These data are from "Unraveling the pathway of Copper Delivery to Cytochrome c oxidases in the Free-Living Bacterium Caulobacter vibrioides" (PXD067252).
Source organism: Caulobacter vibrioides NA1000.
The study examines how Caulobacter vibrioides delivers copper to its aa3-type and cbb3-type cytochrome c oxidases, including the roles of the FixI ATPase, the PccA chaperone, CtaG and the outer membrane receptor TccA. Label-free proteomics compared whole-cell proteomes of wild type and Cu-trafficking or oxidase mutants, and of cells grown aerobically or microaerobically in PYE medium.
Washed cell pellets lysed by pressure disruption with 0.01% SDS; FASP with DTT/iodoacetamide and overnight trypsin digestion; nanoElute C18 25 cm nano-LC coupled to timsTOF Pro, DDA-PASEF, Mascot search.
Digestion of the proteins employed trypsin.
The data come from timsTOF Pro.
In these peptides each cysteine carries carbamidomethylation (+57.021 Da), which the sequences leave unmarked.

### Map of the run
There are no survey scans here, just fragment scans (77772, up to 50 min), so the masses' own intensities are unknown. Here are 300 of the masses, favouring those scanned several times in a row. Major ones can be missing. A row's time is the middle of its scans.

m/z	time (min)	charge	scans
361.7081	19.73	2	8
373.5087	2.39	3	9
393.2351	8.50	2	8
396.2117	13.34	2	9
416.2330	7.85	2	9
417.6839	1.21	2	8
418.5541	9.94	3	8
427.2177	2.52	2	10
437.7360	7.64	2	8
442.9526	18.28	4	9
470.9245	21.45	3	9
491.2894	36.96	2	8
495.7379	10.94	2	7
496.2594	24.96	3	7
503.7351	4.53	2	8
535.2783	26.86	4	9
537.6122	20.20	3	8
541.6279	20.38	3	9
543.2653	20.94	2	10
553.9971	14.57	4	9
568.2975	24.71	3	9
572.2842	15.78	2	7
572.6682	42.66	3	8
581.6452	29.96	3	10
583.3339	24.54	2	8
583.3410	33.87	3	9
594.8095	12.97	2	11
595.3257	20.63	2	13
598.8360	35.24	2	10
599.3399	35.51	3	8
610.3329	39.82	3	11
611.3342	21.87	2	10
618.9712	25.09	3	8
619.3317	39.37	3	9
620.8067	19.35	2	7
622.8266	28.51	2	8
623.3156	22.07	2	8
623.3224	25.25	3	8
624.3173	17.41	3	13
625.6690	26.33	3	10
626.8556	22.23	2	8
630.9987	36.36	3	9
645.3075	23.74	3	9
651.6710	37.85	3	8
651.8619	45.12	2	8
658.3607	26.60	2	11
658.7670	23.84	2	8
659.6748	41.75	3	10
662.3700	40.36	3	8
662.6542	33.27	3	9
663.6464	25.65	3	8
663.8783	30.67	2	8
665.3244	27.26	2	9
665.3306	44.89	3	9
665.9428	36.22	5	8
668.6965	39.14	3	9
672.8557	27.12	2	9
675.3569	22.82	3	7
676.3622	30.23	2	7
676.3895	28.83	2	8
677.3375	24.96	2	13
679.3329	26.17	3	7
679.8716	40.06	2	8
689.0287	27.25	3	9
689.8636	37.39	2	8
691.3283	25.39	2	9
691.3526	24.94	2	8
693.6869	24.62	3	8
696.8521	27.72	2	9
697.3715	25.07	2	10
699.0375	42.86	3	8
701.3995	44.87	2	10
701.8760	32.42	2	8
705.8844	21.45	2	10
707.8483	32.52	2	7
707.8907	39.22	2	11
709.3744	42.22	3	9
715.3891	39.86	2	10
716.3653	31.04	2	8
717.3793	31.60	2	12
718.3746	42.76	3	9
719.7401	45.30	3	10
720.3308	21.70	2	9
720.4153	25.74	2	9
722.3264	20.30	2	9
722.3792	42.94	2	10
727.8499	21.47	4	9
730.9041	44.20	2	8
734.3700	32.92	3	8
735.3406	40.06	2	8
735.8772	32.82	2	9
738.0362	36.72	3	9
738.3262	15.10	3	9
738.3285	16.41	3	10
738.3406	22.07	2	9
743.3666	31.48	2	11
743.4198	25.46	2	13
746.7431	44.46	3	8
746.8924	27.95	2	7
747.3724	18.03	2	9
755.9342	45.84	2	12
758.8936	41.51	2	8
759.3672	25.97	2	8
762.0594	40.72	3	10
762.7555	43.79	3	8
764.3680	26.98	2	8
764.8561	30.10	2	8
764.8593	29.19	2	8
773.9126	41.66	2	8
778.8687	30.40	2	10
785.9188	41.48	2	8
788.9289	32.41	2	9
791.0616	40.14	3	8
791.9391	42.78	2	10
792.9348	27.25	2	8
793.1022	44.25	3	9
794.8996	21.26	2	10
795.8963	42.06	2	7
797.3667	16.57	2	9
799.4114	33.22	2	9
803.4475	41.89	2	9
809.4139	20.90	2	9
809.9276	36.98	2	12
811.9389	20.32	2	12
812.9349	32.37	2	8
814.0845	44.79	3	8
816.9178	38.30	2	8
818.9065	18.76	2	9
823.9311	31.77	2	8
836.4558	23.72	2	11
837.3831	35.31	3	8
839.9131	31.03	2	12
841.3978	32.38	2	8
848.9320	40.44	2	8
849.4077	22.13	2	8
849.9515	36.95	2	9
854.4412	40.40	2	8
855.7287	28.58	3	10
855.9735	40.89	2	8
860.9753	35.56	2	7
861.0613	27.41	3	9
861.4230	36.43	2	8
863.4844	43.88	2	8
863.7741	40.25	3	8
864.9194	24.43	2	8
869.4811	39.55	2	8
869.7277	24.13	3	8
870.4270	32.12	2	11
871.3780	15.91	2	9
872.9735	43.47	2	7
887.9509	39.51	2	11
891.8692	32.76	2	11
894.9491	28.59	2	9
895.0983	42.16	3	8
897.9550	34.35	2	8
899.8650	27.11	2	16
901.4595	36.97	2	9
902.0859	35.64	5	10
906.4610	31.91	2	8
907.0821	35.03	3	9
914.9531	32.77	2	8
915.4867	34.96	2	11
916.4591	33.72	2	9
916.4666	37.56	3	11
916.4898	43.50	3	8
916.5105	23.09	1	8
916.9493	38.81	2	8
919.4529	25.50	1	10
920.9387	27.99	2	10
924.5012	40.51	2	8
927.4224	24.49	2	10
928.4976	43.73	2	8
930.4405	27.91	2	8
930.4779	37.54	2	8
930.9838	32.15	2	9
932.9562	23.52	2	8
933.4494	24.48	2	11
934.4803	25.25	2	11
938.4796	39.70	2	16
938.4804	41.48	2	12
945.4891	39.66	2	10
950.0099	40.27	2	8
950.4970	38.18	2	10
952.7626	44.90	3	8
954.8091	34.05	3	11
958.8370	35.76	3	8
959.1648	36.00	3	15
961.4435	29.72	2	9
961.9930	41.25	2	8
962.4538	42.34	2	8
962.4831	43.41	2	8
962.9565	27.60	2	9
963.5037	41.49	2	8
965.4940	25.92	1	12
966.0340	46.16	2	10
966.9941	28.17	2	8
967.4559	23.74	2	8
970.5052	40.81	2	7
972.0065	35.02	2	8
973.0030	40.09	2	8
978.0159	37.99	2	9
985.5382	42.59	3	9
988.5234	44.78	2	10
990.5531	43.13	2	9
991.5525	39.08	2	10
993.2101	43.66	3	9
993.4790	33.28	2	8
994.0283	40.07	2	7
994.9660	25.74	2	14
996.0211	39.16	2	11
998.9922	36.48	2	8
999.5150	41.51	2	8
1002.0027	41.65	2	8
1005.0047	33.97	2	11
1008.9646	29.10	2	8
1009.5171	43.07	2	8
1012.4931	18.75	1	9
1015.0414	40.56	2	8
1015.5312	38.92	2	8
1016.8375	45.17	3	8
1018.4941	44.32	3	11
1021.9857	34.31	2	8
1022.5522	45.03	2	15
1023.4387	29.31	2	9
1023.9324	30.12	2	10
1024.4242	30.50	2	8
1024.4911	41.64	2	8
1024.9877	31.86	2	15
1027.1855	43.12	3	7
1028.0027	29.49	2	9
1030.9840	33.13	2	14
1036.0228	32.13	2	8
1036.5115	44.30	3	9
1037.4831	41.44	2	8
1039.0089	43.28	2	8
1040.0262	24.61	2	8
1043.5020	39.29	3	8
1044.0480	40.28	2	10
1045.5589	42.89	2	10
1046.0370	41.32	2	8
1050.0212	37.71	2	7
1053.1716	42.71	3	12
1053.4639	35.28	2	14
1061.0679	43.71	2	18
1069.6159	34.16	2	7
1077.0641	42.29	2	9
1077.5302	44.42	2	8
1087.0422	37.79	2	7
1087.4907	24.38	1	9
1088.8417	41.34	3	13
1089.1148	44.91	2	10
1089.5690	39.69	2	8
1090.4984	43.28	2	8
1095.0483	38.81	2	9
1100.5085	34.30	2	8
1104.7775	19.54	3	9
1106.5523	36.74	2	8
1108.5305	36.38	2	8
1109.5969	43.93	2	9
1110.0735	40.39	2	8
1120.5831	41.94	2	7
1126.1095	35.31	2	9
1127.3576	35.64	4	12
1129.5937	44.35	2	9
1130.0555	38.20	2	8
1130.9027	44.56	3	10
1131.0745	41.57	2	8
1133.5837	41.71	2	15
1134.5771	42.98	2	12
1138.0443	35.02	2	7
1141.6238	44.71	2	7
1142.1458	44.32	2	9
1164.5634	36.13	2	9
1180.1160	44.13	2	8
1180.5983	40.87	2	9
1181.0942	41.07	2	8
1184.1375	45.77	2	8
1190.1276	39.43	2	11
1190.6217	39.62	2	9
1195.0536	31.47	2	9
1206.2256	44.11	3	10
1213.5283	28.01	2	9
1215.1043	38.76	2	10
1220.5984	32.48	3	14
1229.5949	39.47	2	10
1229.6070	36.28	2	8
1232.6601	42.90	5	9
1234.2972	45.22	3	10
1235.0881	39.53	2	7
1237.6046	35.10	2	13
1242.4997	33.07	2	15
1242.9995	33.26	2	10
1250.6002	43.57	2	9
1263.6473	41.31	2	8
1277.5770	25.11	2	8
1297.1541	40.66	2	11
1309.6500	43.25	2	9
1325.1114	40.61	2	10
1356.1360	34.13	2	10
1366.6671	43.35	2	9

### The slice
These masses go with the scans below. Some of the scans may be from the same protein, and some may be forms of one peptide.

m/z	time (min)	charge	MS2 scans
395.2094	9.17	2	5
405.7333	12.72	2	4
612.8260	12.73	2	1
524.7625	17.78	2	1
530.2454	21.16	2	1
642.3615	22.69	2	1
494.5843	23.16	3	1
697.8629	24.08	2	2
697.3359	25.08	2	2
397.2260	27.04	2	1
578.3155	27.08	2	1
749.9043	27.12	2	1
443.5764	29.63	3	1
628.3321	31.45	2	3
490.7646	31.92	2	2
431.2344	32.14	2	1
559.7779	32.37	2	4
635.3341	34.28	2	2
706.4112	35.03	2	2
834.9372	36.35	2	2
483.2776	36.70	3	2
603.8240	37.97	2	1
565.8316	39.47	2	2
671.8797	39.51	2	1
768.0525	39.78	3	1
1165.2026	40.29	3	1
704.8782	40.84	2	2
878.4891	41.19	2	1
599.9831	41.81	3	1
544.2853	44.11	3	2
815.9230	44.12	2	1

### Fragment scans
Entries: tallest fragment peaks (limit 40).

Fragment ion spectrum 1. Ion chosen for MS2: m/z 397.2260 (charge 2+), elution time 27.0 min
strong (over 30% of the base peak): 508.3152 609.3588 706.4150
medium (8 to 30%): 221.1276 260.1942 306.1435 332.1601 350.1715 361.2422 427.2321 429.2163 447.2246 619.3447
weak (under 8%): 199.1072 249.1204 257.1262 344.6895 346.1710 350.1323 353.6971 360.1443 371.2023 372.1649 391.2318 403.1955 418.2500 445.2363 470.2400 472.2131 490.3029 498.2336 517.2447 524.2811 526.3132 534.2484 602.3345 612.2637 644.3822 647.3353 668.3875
Proposed peptide: SPTFTIK
ID confidence: near certain, 99%
Competing matches: none close
From: M14 peptidase-family protein (CCNA_01036, A0A0H3C6B8)
Annotated peaks:
609.3588 → y5
706.4150 → y6
508.3152 → y4
332.1601 → TFT-H2O internal
361.2422 → y3
350.1715 → TFT internal
221.1276 → TF-CO internal
260.1942 → y2
619.3447 → a6
447.2246 → PTFT internal
490.3029 → y4-H2O
346.1710 → PTF internal
249.1204 → TF internal
647.3353 → b6
534.2484 → b5
199.1072 → PT internal

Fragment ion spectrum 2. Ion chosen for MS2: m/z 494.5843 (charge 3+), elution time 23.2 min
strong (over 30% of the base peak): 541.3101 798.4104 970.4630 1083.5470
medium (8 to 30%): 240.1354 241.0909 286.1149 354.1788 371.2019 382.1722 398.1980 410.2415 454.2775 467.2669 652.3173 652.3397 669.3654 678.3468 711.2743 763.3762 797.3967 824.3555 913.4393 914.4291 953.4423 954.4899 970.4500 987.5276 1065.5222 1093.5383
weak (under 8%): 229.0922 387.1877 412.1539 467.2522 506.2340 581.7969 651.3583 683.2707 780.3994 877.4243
Proposed peptide: GGGNLLGDEQSGHIK
ID confidence: near certain, 99%
Competing matches: none close
From: Transcription-repair-coupling factor (mfd, A0A0H3C9F5)
Annotated peaks:
970.4630 → y9
541.3101 → y5
1083.5470 → y10
798.4104 → y7
652.3397 → y6-NH3
669.3654 → y6
382.1722 → b5-NH3
454.2775 → y4
913.4393 → y8
953.4423 → y9-NH3
286.1149 → b4
651.3583 → y6-H2O
229.0922 → GGN internal
780.3994 → y7-H2O

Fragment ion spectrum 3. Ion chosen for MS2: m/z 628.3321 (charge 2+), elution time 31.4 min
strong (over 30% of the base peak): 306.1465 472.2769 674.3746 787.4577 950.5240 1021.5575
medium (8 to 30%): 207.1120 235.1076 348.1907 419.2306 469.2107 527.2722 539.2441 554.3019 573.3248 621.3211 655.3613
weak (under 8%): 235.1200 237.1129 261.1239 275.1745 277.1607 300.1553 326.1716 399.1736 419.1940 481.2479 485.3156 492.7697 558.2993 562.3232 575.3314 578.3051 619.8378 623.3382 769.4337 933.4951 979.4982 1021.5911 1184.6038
Proposed peptide: AYAYLTTPVEK
ID confidence: near certain, 99%
Competing matches: none close
From: Transcription-repair-coupling factor (mfd, A0A0H3C9F5)
Annotated peaks:
674.3746 → y6
472.2769 → y4
787.4577 → y7
1021.5575 → y9
306.1465 → b3
950.5240 → y8
573.3248 → y5
235.1076 → b2
348.1907 → AYL internal
469.2107 → b4
207.1120 → a2
326.1716 → PVE internal
933.4951 → y8-NH3
300.1553 → TTP internal

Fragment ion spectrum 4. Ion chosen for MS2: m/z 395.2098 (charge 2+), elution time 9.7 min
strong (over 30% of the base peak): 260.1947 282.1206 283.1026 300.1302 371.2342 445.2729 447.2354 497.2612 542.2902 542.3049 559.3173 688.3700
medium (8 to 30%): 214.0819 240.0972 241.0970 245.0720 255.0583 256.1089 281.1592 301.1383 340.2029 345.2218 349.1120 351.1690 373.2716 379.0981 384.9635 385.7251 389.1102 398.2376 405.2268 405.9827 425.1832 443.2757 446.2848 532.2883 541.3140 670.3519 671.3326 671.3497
Proposed peptide: TENGQLK
ID confidence: very likely, 95%
Competing matches: none close
From: M14 peptidase-family protein (CCNA_01036, A0A0H3C6B8)
Annotated peaks:
559.3173 → y5
260.1947 → y2
688.3700 → y6
445.2729 → y4
371.2342 → y3-NH3
300.1302 → NGQ internal
542.2902 → y5-NH3
671.3326 → y6-NH3
670.3519 → y6-H2O

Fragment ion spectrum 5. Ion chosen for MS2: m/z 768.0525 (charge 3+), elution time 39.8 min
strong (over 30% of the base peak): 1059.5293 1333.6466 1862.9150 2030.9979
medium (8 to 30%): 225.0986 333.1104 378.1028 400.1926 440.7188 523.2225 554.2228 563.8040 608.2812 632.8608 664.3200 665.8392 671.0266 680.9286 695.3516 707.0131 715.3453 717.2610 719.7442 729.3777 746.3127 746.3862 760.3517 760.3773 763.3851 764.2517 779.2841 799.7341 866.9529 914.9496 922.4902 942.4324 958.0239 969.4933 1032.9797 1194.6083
Proposed peptide: ALSPATEIWGVEPAGFDETRR
ID confidence: very likely, 90%
Competing matches: none close
From: Threo-3-hydroxyaspartate ammonia-lyase (CCNA_03203, A0A0H3CCI7)
Annotated peaks:
2030.9979 → y18
1333.6466 → y12
1862.9150 → y16
1059.5293 → y19^2
760.3773 → y13^2
440.7188 → y7^2
969.4933 → b9

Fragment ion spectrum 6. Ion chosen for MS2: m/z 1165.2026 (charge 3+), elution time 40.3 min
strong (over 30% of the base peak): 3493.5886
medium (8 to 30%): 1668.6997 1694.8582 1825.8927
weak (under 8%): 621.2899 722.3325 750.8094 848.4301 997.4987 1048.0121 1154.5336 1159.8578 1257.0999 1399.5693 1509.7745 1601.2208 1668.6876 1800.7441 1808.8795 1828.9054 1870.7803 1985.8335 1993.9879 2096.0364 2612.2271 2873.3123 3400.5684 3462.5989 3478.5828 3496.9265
Proposed peptide: QGEAVLLDHTIQGFNAMPATGQCATCTPDDFK
ID confidence: very likely, 90%
Competing matches: none close
From: Cytochrome c5 (CCNA_01276, A0A0H3C914)
Annotated peaks:
3493.5886 → p
1668.6997 → y15
1825.8927 → b17
1694.8582 → b16
621.2899 → y5
1993.9879 → b19
722.3325 → y6
1808.8795 → b17-NH3
1048.0121 → b20^2
1509.7745 → b14
750.8094 → y13^2
1870.7803 → y17
2612.2271 → b25
1399.5693 → y12
997.4987 → b19^2
2873.3123 → b27

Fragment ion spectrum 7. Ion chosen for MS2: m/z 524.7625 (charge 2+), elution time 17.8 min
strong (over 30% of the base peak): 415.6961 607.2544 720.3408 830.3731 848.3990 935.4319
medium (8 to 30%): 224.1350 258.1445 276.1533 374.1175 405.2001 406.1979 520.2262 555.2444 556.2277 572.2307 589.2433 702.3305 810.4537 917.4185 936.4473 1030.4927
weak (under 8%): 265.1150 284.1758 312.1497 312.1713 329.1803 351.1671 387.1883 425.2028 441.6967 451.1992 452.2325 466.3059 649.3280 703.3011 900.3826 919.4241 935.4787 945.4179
Proposed peptide: LSQLSDEEK
ID confidence: near certain, 99%
Competing matches: none close
From: Threo-3-hydroxyaspartate ammonia-lyase (CCNA_03203, A0A0H3CCI7)
Annotated peaks:
607.2544 → y5
935.4319 → y8
720.3408 → y6
830.3731 → y7-H2O
848.3990 → y7
415.6961 → y7-H2O^2
520.2262 → y4
589.2433 → y5-H2O
374.1175 → DEE internal
405.2001 → y3
917.4185 → y8-H2O
276.1533 → y2
258.1445 → y2-H2O
702.3305 → y6-H2O
329.1803 → b3
703.3011 → y6-NH3
387.1883 → y3-H2O
312.1497 → b3-NH3

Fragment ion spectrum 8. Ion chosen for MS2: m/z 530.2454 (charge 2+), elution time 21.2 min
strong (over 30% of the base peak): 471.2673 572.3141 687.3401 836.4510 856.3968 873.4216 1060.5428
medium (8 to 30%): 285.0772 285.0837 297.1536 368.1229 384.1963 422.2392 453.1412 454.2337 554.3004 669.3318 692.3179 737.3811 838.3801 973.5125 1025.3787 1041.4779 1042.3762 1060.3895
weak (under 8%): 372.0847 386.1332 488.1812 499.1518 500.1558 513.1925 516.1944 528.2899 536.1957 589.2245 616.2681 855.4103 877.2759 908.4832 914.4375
Proposed peptide: GEWDTPAQR
ID confidence: near certain, 99%
Competing matches: none close
From: Transcription-repair-coupling factor (mfd, A0A0H3C9F5)
Annotated peaks:
471.2673 → y4
572.3141 → y5
687.3401 → y6
873.4216 → y7
856.3968 → y7-NH3
669.3318 → y6-H2O
297.1536 → PAQ internal
554.3004 → y5-H2O
855.4103 → y7-H2O
589.2245 → b5
488.1812 → b4
Likely co-fragmented peptide: SHVTVDAGFK/2 at m/z 530.77, with y4 422.2392, y7 737.3811, y8 836.4510, b9 914.4375, y9 973.5125

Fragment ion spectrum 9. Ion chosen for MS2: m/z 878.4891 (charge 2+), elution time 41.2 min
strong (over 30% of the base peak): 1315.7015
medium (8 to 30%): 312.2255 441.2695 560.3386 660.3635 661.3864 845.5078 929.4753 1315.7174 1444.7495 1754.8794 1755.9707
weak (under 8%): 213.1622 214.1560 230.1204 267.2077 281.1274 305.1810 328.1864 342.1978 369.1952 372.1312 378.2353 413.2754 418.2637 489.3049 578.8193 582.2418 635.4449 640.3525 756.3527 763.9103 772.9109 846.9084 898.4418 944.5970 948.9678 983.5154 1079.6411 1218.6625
Proposed peptide: LVVEPGGCVALTAALTGK
ID confidence: near certain, 99%
Competing matches: none close
From: Threo-3-hydroxyaspartate ammonia-lyase (CCNA_03203, A0A0H3CCI7)
Annotated peaks:
1315.7015 → y14
441.2695 → b4
312.2255 → b3
845.5078 → y9
1755.9707 → p
1444.7495 → y15
661.3864 → y7
560.3386 → y6
305.1810 → y3
213.1622 → b2
413.2754 → a4
418.2637 → y4
328.1864 → VVE internal
1218.6625 → y13
372.1312 → PGGC internal
489.3049 → y5

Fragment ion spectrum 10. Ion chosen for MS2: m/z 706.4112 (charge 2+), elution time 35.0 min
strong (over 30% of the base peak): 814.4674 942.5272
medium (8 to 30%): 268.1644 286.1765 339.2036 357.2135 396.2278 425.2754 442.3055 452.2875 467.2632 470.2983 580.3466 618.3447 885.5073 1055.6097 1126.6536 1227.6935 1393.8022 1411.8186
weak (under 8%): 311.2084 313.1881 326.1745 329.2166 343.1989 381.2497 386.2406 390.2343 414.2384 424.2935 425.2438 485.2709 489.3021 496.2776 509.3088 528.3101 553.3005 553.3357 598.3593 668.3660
Proposed peptide: LATALGAPVEVATAK
ID confidence: near certain, 99%
Competing matches: none close
From: M14 peptidase-family protein (CCNA_01036, A0A0H3C6B8)
Annotated peaks:
814.4674 → y8
942.5272 → y10
1055.6097 → y11
357.2135 → b4
339.2036 → b4-H2O
286.1765 → b3
470.2983 → b5
442.3055 → a5
452.2875 → b5-H2O
885.5073 → y9
268.1644 → b3-H2O
580.3466 → b7-H2O
1126.6536 → y12
618.3447 → y6
1411.8186 → p
1227.6935 → y13
390.2343 → y4
598.3593 → b7
489.3021 → y5
509.3088 → b6-H2O
313.1881 → ALGA internal
343.1989 → TALG internal
528.3101 → y11^2
329.2166 → a4
496.2776 → PVEVA internal

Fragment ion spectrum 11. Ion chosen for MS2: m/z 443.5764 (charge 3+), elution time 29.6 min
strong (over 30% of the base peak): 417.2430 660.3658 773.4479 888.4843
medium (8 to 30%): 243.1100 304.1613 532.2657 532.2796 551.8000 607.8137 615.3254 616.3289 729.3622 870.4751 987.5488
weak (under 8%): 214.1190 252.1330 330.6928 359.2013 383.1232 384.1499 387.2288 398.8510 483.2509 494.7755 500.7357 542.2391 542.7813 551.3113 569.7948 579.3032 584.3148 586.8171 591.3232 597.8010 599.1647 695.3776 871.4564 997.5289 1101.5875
Proposed peptide: VGANVDIKDLER
ID confidence: near certain, 99%
Competing matches: none close
From: Transcription-repair-coupling factor (mfd, A0A0H3C9F5)
Annotated peaks:
660.3658 → y5
417.2430 → y3
888.4843 → y7
773.4479 → y6
532.2657 → y4
987.5488 → y8
304.1613 → y2
243.1100 → GAN internal
615.3254 → y11^2
870.4751 → y7-H2O
586.8171 → y10^2
871.4564 → y7-NH3
330.6928 → y5^2
1101.5875 → y9
542.7813 → y9-NH3^2
387.2288 → y6^2
214.1190 → NV internal

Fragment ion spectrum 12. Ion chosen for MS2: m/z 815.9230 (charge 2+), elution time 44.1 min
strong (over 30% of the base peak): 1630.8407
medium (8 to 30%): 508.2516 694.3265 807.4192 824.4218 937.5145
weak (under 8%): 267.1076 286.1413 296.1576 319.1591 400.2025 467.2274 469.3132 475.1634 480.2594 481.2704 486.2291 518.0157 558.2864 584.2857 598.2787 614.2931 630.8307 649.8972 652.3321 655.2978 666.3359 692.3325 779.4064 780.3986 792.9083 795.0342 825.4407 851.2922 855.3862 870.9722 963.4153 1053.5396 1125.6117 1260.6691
Proposed peptide: AGLEHWLPLFYER
ID confidence: near certain, 99%
Competing matches: none close
From: Transcription-repair-coupling factor (mfd, A0A0H3C9F5)
Annotated peaks:
1630.8407 → p
807.4192 → b7
694.3265 → b6
824.4218 → y6
508.2516 → b5
937.5145 → y7
780.3986 → y12^2
666.3359 → a6
1260.6691 → y9
630.8307 → y9^2
480.2594 → a5
467.2274 → y3
614.2931 → y4

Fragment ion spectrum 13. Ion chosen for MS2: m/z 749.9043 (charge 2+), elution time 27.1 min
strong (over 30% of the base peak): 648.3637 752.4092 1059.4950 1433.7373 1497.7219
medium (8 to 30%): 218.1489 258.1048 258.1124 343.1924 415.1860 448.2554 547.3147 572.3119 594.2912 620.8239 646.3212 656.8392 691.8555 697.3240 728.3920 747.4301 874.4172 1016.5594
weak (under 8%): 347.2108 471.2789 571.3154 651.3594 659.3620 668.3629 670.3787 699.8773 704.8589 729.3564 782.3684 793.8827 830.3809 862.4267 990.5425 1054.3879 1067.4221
Proposed peptide: VVIKGEWDTPAQR
ID confidence: very likely, 90%
Competing matches: none close
From: Transcription-repair-coupling factor (mfd, A0A0H3C9F5)
Annotated peaks:
1059.4950 → y9
594.2912 → y10^2
691.8555 → y12-NH3^2
572.3119 → y5

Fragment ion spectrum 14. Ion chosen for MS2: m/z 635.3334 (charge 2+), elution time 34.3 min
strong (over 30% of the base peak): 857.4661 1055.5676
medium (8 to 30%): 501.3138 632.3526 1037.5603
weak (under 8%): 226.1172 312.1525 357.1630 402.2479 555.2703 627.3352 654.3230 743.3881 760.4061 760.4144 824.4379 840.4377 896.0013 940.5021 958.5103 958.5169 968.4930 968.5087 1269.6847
Proposed peptide: DVPTPQMVVAGR
ID confidence: near certain, 99%
Competing matches: none close
From: Conserved hypothetical secreted protein (CCNA_03780, A0A0H3CD68)
Annotated peaks:
857.4661 → y8
1055.5676 → y10
632.3526 → y6
501.3138 → y5
1037.5603 → y10-H2O
840.4377 → y8-NH3
958.5169 → y9
760.4144 → y7
226.1172 → PQ internal
402.2479 → y4
743.3881 → y7-NH3
940.5021 → y9-H2O
312.1525 → b3

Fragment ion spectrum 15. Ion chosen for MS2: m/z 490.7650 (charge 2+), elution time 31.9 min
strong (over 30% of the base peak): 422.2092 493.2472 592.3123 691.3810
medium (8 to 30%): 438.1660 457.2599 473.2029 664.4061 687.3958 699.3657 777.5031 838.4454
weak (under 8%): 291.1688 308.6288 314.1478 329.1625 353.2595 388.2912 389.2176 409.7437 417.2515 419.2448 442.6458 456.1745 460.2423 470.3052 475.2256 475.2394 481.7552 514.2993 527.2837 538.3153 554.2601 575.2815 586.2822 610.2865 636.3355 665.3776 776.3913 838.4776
Proposed peptide: AAFVVAMSGK
ID confidence: near certain, 99%
Competing matches: none close
From: Transcription-repair-coupling factor (mfd, A0A0H3C9F5)
Annotated peaks:
592.3123 → y6
691.3810 → y7
422.2092 → y4
493.2472 → y5
838.4454 → y8
291.1688 → y3
389.2176 → b4
417.2515 → AFVV internal
475.2394 → y5-H2O
481.7552 → p-H2O^2
575.2815 → y6-NH3

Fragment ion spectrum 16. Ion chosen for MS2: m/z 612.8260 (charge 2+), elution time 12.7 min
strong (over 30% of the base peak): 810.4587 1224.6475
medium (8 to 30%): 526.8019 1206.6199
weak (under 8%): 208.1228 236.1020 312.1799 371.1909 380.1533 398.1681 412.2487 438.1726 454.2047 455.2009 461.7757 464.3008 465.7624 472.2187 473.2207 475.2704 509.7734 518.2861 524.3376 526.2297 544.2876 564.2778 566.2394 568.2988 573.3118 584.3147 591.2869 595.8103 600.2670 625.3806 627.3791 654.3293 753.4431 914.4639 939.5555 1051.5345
Proposed peptide: GDNKGQTLVHR
ID confidence: near certain, 99%
Competing matches: none close
From: Conserved hypothetical secreted protein (CCNA_03780, A0A0H3CD68)
Annotated peaks:
1224.6475 → p
810.4587 → y7
526.8019 → y9^2
753.4431 → y6
625.3806 → y5
312.1799 → y2
524.3376 → y4
518.2861 → y9-NH3^2
398.1681 → b4-NH3
600.2670 → b6
472.2187 → b5
584.3147 → y10^2
454.2047 → b5-H2O

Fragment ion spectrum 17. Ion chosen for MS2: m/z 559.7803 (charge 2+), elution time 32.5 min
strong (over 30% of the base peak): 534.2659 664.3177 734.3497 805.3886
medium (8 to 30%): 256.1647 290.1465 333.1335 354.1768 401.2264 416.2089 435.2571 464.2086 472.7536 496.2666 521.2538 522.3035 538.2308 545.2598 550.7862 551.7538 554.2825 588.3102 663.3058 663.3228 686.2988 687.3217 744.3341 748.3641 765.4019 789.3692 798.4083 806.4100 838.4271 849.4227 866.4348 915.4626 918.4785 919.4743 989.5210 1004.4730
Proposed peptide: EALAAEMIDR
ID confidence: near certain, 99%
Competing matches: none close
From: Transcription-repair-coupling factor (mfd, A0A0H3C9F5)
Annotated peaks:
805.3886 → y7
734.3497 → y6
534.2659 → y4
256.1647 → ALA internal
663.3058 → y5
989.5210 → y9
918.4785 → y8
290.1465 → y2

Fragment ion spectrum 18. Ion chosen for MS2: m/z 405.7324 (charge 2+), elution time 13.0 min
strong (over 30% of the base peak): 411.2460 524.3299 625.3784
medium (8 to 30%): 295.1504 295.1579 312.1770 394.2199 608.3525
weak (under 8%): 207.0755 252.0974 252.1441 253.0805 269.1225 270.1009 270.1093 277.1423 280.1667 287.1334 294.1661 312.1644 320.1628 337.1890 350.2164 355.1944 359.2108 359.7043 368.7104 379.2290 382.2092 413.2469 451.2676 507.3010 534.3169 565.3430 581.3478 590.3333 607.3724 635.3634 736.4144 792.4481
Compared with scan 16, this peptide measures about 414.19 Da lighter. Shared peaks include that scan's y2, y4 and y5.
Proposed peptide: GQTLVHR
ID confidence: near certain, 99%
Competing matches: none close
From: Conserved hypothetical secreted protein (CCNA_03780, A0A0H3CD68)
Annotated peaks:
625.3784 → y5
411.2460 → y3
524.3299 → y4
312.1770 → y2
295.1504 → y2-NH3
394.2199 → y3-NH3
608.3525 → y5-NH3
507.3010 → y4-NH3
350.2164 → LVH internal
736.4144 → y6-NH3
607.3724 → y5-H2O
368.7104 → y6-NH3^2
451.2676 → TLVH internal
287.1334 → b3
269.1225 → b3-H2O
270.1093 → b3-NH3
294.1661 → y2-H2O
382.2092 → b4-H2O

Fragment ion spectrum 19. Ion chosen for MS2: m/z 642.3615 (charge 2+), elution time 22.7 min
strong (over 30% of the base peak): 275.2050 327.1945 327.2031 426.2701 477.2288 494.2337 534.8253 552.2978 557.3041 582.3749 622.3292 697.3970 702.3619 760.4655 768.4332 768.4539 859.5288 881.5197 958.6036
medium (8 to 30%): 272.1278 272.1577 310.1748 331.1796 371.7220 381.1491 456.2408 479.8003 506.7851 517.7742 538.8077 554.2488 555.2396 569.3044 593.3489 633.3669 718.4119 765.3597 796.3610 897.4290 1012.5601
Proposed peptide: LGTMLADHGLKK
ID confidence: near certain, 99%
Competing matches: none close
From: Transcription-repair-coupling factor (mfd, A0A0H3C9F5)
Annotated peaks:
768.4332 → y7
881.5197 → y8
697.3970 → y6
582.3749 → y5
275.2050 → y2
557.3041 → y10^2
702.3619 → b7
506.7851 → y9^2
272.1577 → b3
381.1491 → ADHG internal
1012.5601 → y9
569.3044 → b11^2
633.3669 → p-H2O^2

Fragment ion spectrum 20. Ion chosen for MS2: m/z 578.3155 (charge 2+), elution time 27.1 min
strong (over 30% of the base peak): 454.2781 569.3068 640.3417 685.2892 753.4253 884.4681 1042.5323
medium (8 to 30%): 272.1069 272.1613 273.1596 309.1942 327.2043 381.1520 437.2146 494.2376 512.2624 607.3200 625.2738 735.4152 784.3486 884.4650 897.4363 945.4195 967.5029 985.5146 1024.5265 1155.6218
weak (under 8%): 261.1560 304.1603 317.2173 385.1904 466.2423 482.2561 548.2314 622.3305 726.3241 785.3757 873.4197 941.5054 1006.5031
Against scan 19, this peptide measures about 128.09 Da lighter. Shared peaks include that scan's b3. Moved by the same mass: that scan's y5 to 454.2781 (y4 here), y6 to 569.3068 (y5 here), y7 to 640.3417 (y6 here), y8 to 753.4253 (y7 here), y9 to 884.4650 (y8 here).
Proposed peptide: LGTMLADHGLK
ID confidence: near certain, 99%
Competing matches: none close
From: Transcription-repair-coupling factor (mfd, A0A0H3C9F5)
Annotated peaks:
753.4253 → y7
640.3417 → y6
1042.5323 → y10
454.2781 → y4
569.3068 → y5
985.5146 → y9
967.5029 → y9-H2O
1024.5265 → y10-H2O
1155.6218 → p
272.1613 → b3
884.4650 → y8
381.1520 → ADHG internal
437.2146 → LADH internal
735.4152 → y7-H2O
622.3305 → y6-H2O
317.2173 → y3
385.1904 → b4-H2O

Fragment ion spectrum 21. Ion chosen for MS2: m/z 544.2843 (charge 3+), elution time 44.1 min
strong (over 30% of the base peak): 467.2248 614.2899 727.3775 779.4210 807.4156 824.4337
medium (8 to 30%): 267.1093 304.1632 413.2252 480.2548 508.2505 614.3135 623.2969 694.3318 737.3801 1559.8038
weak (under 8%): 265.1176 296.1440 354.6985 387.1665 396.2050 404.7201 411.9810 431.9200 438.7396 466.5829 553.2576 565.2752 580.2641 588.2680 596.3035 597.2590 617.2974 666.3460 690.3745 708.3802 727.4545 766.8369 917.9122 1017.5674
The same neutral mass as scan 12, at another charge and at about the same time. The peaks in common include scan 12's b5, b6, b7, y3, y4 and y6.
Proposed peptide: AGLEHWLPLFYER
ID confidence: near certain, 99%
Competing matches: none close
From: Transcription-repair-coupling factor (mfd, A0A0H3C9F5)
Annotated peaks:
614.2899 → y4
824.4337 → y6
807.4156 → b7
467.2248 → y3
727.3775 → y5
779.4210 → a7
694.3318 → b6
1559.8038 → y12
508.2505 → b5
480.2548 → a5
267.1093 → EH internal
304.1632 → y2
1017.5674 → b9
597.2590 → y4-NH3

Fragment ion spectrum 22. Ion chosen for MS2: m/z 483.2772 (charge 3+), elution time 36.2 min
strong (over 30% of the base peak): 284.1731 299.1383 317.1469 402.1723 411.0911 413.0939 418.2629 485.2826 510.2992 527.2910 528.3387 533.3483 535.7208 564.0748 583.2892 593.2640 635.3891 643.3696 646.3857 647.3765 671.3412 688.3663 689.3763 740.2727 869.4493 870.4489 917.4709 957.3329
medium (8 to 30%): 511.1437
Proposed peptide: LKGSTAMLDITLGK
ID confidence: very likely, 90%
Competing matches: none close
From: M14 peptidase-family protein (CCNA_01036, A0A0H3C6B8)
Annotated peaks:
671.3412 → b7-H2O
646.3857 → y6
418.2629 → y4
917.4709 → b9
689.3763 → b7

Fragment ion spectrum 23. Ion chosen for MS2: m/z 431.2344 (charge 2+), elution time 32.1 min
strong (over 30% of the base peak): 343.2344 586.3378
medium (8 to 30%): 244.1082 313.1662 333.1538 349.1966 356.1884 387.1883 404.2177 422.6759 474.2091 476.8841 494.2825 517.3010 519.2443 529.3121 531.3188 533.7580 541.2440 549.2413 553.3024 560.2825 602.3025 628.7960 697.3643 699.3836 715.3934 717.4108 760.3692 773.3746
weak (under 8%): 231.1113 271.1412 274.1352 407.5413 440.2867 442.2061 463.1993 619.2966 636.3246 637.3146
Proposed peptide: FQGWPVK
ID confidence: very likely, 95%
Competing matches: none close
From: Transcription-repair-coupling factor (mfd, A0A0H3C9F5)
Annotated peaks:
343.2344 → y3
586.3378 → y5
697.3643 → y6-NH3
529.3121 → y4
519.2443 → b4
333.1538 → b3

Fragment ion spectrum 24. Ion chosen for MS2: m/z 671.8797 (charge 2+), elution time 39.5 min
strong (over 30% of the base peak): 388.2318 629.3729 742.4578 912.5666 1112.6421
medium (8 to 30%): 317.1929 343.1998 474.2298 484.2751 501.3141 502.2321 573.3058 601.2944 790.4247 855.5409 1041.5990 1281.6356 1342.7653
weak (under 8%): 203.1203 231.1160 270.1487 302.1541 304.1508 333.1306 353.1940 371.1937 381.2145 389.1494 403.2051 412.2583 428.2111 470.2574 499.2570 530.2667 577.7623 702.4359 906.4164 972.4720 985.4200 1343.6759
Proposed peptide: VMAEGLIQIAAAR
ID confidence: near certain, 99%
Competing matches: none close
From: Transcription-repair-coupling factor (mfd, A0A0H3C9F5)
Annotated peaks:
742.4578 → y7
629.3729 → y6
912.5666 → y9
388.2318 → y4
1112.6421 → y11
1041.5990 → y10
501.3141 → y5
855.5409 → y8
317.1929 → y3
231.1160 → b2
371.1937 → AEGL internal
203.1203 → a2
412.2583 → GLIQ internal
389.1494 → MAEG internal
302.1541 → b3

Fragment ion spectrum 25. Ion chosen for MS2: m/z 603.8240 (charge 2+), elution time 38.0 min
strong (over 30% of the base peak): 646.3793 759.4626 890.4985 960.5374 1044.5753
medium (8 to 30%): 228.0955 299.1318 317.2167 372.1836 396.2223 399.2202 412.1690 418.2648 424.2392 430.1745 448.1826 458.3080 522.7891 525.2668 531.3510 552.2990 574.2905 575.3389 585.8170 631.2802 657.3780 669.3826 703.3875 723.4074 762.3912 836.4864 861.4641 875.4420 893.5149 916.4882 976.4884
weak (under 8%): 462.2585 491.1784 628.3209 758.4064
Proposed peptide: GSTAMLDITLGK
ID confidence: near certain, 99%
Competing matches: none close
From: M14 peptidase-family protein (CCNA_01036, A0A0H3C6B8)
Annotated peaks:
759.4626 → y7
890.4985 → y8
646.3793 → y6
1044.5753 → y10-H2O
418.2648 → y4
299.1318 → b4-H2O
522.7891 → y10-H2O^2
317.2167 → y3
531.3510 → y5
448.1826 → b5
430.1745 → b5-H2O
228.0955 → b3-H2O

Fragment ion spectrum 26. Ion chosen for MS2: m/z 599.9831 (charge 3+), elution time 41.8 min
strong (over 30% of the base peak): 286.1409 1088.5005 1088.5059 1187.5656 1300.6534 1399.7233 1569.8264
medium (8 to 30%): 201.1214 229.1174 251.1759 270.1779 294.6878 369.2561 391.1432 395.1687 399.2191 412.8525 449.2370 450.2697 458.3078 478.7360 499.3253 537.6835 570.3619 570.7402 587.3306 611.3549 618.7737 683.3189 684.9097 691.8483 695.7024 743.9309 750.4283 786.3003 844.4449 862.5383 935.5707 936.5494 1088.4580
Proposed peptide: DLGLVIVDEEQHFGVK
ID confidence: near certain, 99%
Competing matches: none close
From: Transcription-repair-coupling factor (mfd, A0A0H3C9F5)
Annotated peaks:
1187.5656 → y10
1300.6534 → y11
286.1409 → b3
1088.5005 → y9
1569.8264 → y14
1399.7233 → y12
587.3306 → y5
229.1174 → b2
201.1214 → a2
450.2697 → y4
844.4449 → y7
399.2191 → b4
691.8483 → y12-NH3^2
478.7360 → y8-NH3^2
395.1687 → EQH internal

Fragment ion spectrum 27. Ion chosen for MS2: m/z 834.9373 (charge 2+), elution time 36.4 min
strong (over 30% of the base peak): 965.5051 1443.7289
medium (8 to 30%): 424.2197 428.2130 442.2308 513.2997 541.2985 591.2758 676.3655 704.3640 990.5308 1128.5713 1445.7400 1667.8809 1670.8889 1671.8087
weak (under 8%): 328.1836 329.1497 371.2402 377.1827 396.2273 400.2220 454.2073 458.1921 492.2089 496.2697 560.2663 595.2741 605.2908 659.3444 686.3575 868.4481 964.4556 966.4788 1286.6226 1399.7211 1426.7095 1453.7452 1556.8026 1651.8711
Proposed peptide: GGVIDVYPPAAEEPVR
ID confidence: very likely, 90%
Competing matches: none close
From: Transcription-repair-coupling factor (mfd, A0A0H3C9F5)
Annotated peaks:
965.5051 → y9
541.2985 → b6
1128.5713 → y10
704.3640 → b7
424.2197 → b5-H2O
676.3655 → a7
442.2308 → b5
513.2997 → a6
868.4481 → y8
371.2402 → y3
686.3575 → b7-H2O
595.2741 → PPAAEE internal

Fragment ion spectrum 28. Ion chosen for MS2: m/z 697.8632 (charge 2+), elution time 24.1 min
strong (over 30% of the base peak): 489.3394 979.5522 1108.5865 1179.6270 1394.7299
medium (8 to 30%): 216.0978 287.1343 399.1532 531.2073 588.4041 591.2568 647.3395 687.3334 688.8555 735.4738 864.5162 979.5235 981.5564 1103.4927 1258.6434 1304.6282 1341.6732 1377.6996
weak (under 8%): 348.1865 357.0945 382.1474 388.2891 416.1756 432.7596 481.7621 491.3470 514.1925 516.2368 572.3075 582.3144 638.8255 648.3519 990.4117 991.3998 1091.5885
Proposed peptide: none found

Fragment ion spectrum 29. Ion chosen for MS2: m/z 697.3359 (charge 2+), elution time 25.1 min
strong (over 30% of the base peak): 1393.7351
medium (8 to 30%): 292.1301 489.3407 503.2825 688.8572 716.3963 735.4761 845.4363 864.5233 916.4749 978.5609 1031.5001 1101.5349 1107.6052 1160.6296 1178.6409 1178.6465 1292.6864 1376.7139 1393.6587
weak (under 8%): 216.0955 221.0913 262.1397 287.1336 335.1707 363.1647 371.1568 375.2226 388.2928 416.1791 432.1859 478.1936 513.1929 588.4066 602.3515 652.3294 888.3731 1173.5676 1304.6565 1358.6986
Proposed peptide: YGAADAENVQLDK
ID confidence: near certain, 99%
Competing matches: none close
From: Transcription-repair-coupling factor (mfd, A0A0H3C9F5)
Annotated peaks:
1031.5001 → y9
1393.6587 → p
292.1301 → b3
503.2825 → y4
845.4363 → y7
916.4749 → y8
716.3963 → y6
375.2226 → y3
221.0913 → b2
478.1936 → b5
1173.5676 → y11
602.3515 → y5
363.1647 → b4
335.1707 → a4
262.1397 → y2
Likely co-fragmented peptide: TNAENEFVTIKK/2 at m/z 697.37, with b3 287.1336, y3 388.2928, b4 416.1791, y4 489.3407, y5 588.4066, y6 735.4761, y7 864.5233, y8 978.5609, y9 1107.6052, y10 1178.6409, y11 1292.6864

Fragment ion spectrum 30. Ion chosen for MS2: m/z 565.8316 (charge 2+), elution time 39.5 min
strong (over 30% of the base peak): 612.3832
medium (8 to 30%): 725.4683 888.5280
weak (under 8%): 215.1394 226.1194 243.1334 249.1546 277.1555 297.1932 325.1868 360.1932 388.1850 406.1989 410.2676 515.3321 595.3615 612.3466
Proposed peptide: ELYIPGAVLR
ID confidence: very likely, 90%
Competing matches: none close
From: M14 peptidase-family protein (CCNA_01036, A0A0H3C6B8)
Annotated peaks:
612.3832 → y6
888.5280 → y8
725.4683 → y7
406.1989 → b3
243.1334 → b2
215.1394 → a2
388.1850 → b3-H2O
515.3321 → y5
595.3615 → y6-NH3
226.1194 → PGA internal
277.1555 → LY internal
325.1868 → PGAV internal

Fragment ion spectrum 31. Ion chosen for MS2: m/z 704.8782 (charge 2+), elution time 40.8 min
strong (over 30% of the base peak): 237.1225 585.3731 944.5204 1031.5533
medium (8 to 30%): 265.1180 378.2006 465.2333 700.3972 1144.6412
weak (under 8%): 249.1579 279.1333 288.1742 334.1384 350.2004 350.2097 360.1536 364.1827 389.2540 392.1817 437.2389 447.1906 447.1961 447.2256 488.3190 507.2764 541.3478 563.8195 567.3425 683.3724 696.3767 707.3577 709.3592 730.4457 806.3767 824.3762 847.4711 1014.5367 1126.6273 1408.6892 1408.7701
Proposed peptide: TYISPFDPVTLR
ID confidence: near certain, 99%
Competing matches: none close
From: Transcription-repair-coupling factor (mfd, A0A0H3C9F5)
Annotated peaks:
944.5204 → y8
1031.5533 → y9
585.3731 → y5
237.1225 → a2
265.1180 → b2
1144.6412 → y10
700.3972 → y6
465.2333 → b4
378.2006 → b3
847.4711 → y7
447.2256 → b4-H2O
360.1536 → PFD internal
447.1906 → SPFD internal
507.2764 → y9-H2O^2
563.8195 → y10-H2O^2
1014.5367 → y9-NH3
488.3190 → y4
437.2389 → a4
350.2097 → a3
389.2540 → y3
709.3592 → b6
806.3767 → b7-H2O
1126.6273 → y10-H2O
683.3724 → y6-NH3
824.3762 → b7
696.3767 → p-NH3^2

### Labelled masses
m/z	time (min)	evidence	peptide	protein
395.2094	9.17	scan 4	TENGQLK	M14 peptidase-family protein (A0A0H3C6B8)
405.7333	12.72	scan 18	GQTLVHR	Conserved hypothetical secreted protein (A0A0H3CD68)
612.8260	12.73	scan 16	GDNKGQTLVHR	Conserved hypothetical secreted protein (A0A0H3CD68)
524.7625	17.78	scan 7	LSQLSDEEK	Threo-3-hydroxyaspartate ammonia-lyase (A0A0H3CCI7)
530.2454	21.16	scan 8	GEWDTPAQR	mfd
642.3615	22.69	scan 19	LGTMLADHGLKK	mfd
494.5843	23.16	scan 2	GGGNLLGDEQSGHIK	mfd
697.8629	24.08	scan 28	not assigned	-
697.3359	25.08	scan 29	YGAADAENVQLDK	mfd
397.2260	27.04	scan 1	SPTFTIK	M14 peptidase-family protein (A0A0H3C6B8)
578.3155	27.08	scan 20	LGTMLADHGLK	mfd
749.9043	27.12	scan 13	VVIKGEWDTPAQR	mfd
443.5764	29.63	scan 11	VGANVDIKDLER	mfd
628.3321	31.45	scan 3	AYAYLTTPVEK	mfd
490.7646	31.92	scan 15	AAFVVAMSGK	mfd
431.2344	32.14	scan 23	FQGWPVK	mfd
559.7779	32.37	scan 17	EALAAEMIDR	mfd
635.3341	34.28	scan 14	DVPTPQMVVAGR	Conserved hypothetical secreted protein (A0A0H3CD68)
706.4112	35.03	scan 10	LATALGAPVEVATAK	M14 peptidase-family protein (A0A0H3C6B8)
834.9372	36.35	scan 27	GGVIDVYPPAAEEPVR	mfd
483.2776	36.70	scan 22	LKGSTAMLDITLGK	M14 peptidase-family protein (A0A0H3C6B8)
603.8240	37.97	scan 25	GSTAMLDITLGK	M14 peptidase-family protein (A0A0H3C6B8)
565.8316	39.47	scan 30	ELYIPGAVLR	M14 peptidase-family protein (A0A0H3C6B8)
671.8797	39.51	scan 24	VMAEGLIQIAAAR	mfd
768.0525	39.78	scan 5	ALSPATEIWGVEPAGFDETRR	Threo-3-hydroxyaspartate ammonia-lyase (A0A0H3CCI7)
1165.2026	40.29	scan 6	QGEAVLLDHTIQGFNAMPATGQCATCTPDDFK	Cytochrome c5 (A0A0H3C914)
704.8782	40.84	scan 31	TYISPFDPVTLR	mfd
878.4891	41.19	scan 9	LVVEPGGCVALTAALTGK	Threo-3-hydroxyaspartate ammonia-lyase (A0A0H3CCI7)
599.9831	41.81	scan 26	DLGLVIVDEEQHFGVK	mfd
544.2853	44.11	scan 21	AGLEHWLPLFYER	mfd
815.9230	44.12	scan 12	AGLEHWLPLFYER	mfd

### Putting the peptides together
- Scans 1, 4, 10, 22, 25 and 30: 6 peptides of M14 peptidase-family protein (CCNA_01036, A0A0H3C6B8). These scans cover residues 805-826, 832-841, 865-871 and 900-913 of its 949 residues.
- Scans 2, 3, 8, 11, 12, 13, 15, 17, 19, 20, 21, 23, 24, 26, 27, 29 and 31: 16 peptides of Transcription-repair-coupling factor (mfd, A0A0H3C9F5). These scans cover residues 135-146, 169-184, 257-269, 406-417, 538-550, 569-581, 647-656, 679-685, 728-743, 794-805, 916-926, 960-974, 1047-1056 and 1126-1138 of its 1155 residues.
- Scans 5, 7 and 9: 3 peptides of Threo-3-hydroxyaspartate ammonia-lyase (CCNA_03203, A0A0H3CCI7). These scans cover residues 60-68, 196-216 and 278-295 of its 325 residues.
- Scans 14, 16 and 18: 3 peptides of Conserved hypothetical secreted protein (CCNA_03780, A0A0H3CD68). These scans cover residues 101-112 and 179-189 of its 244 residues.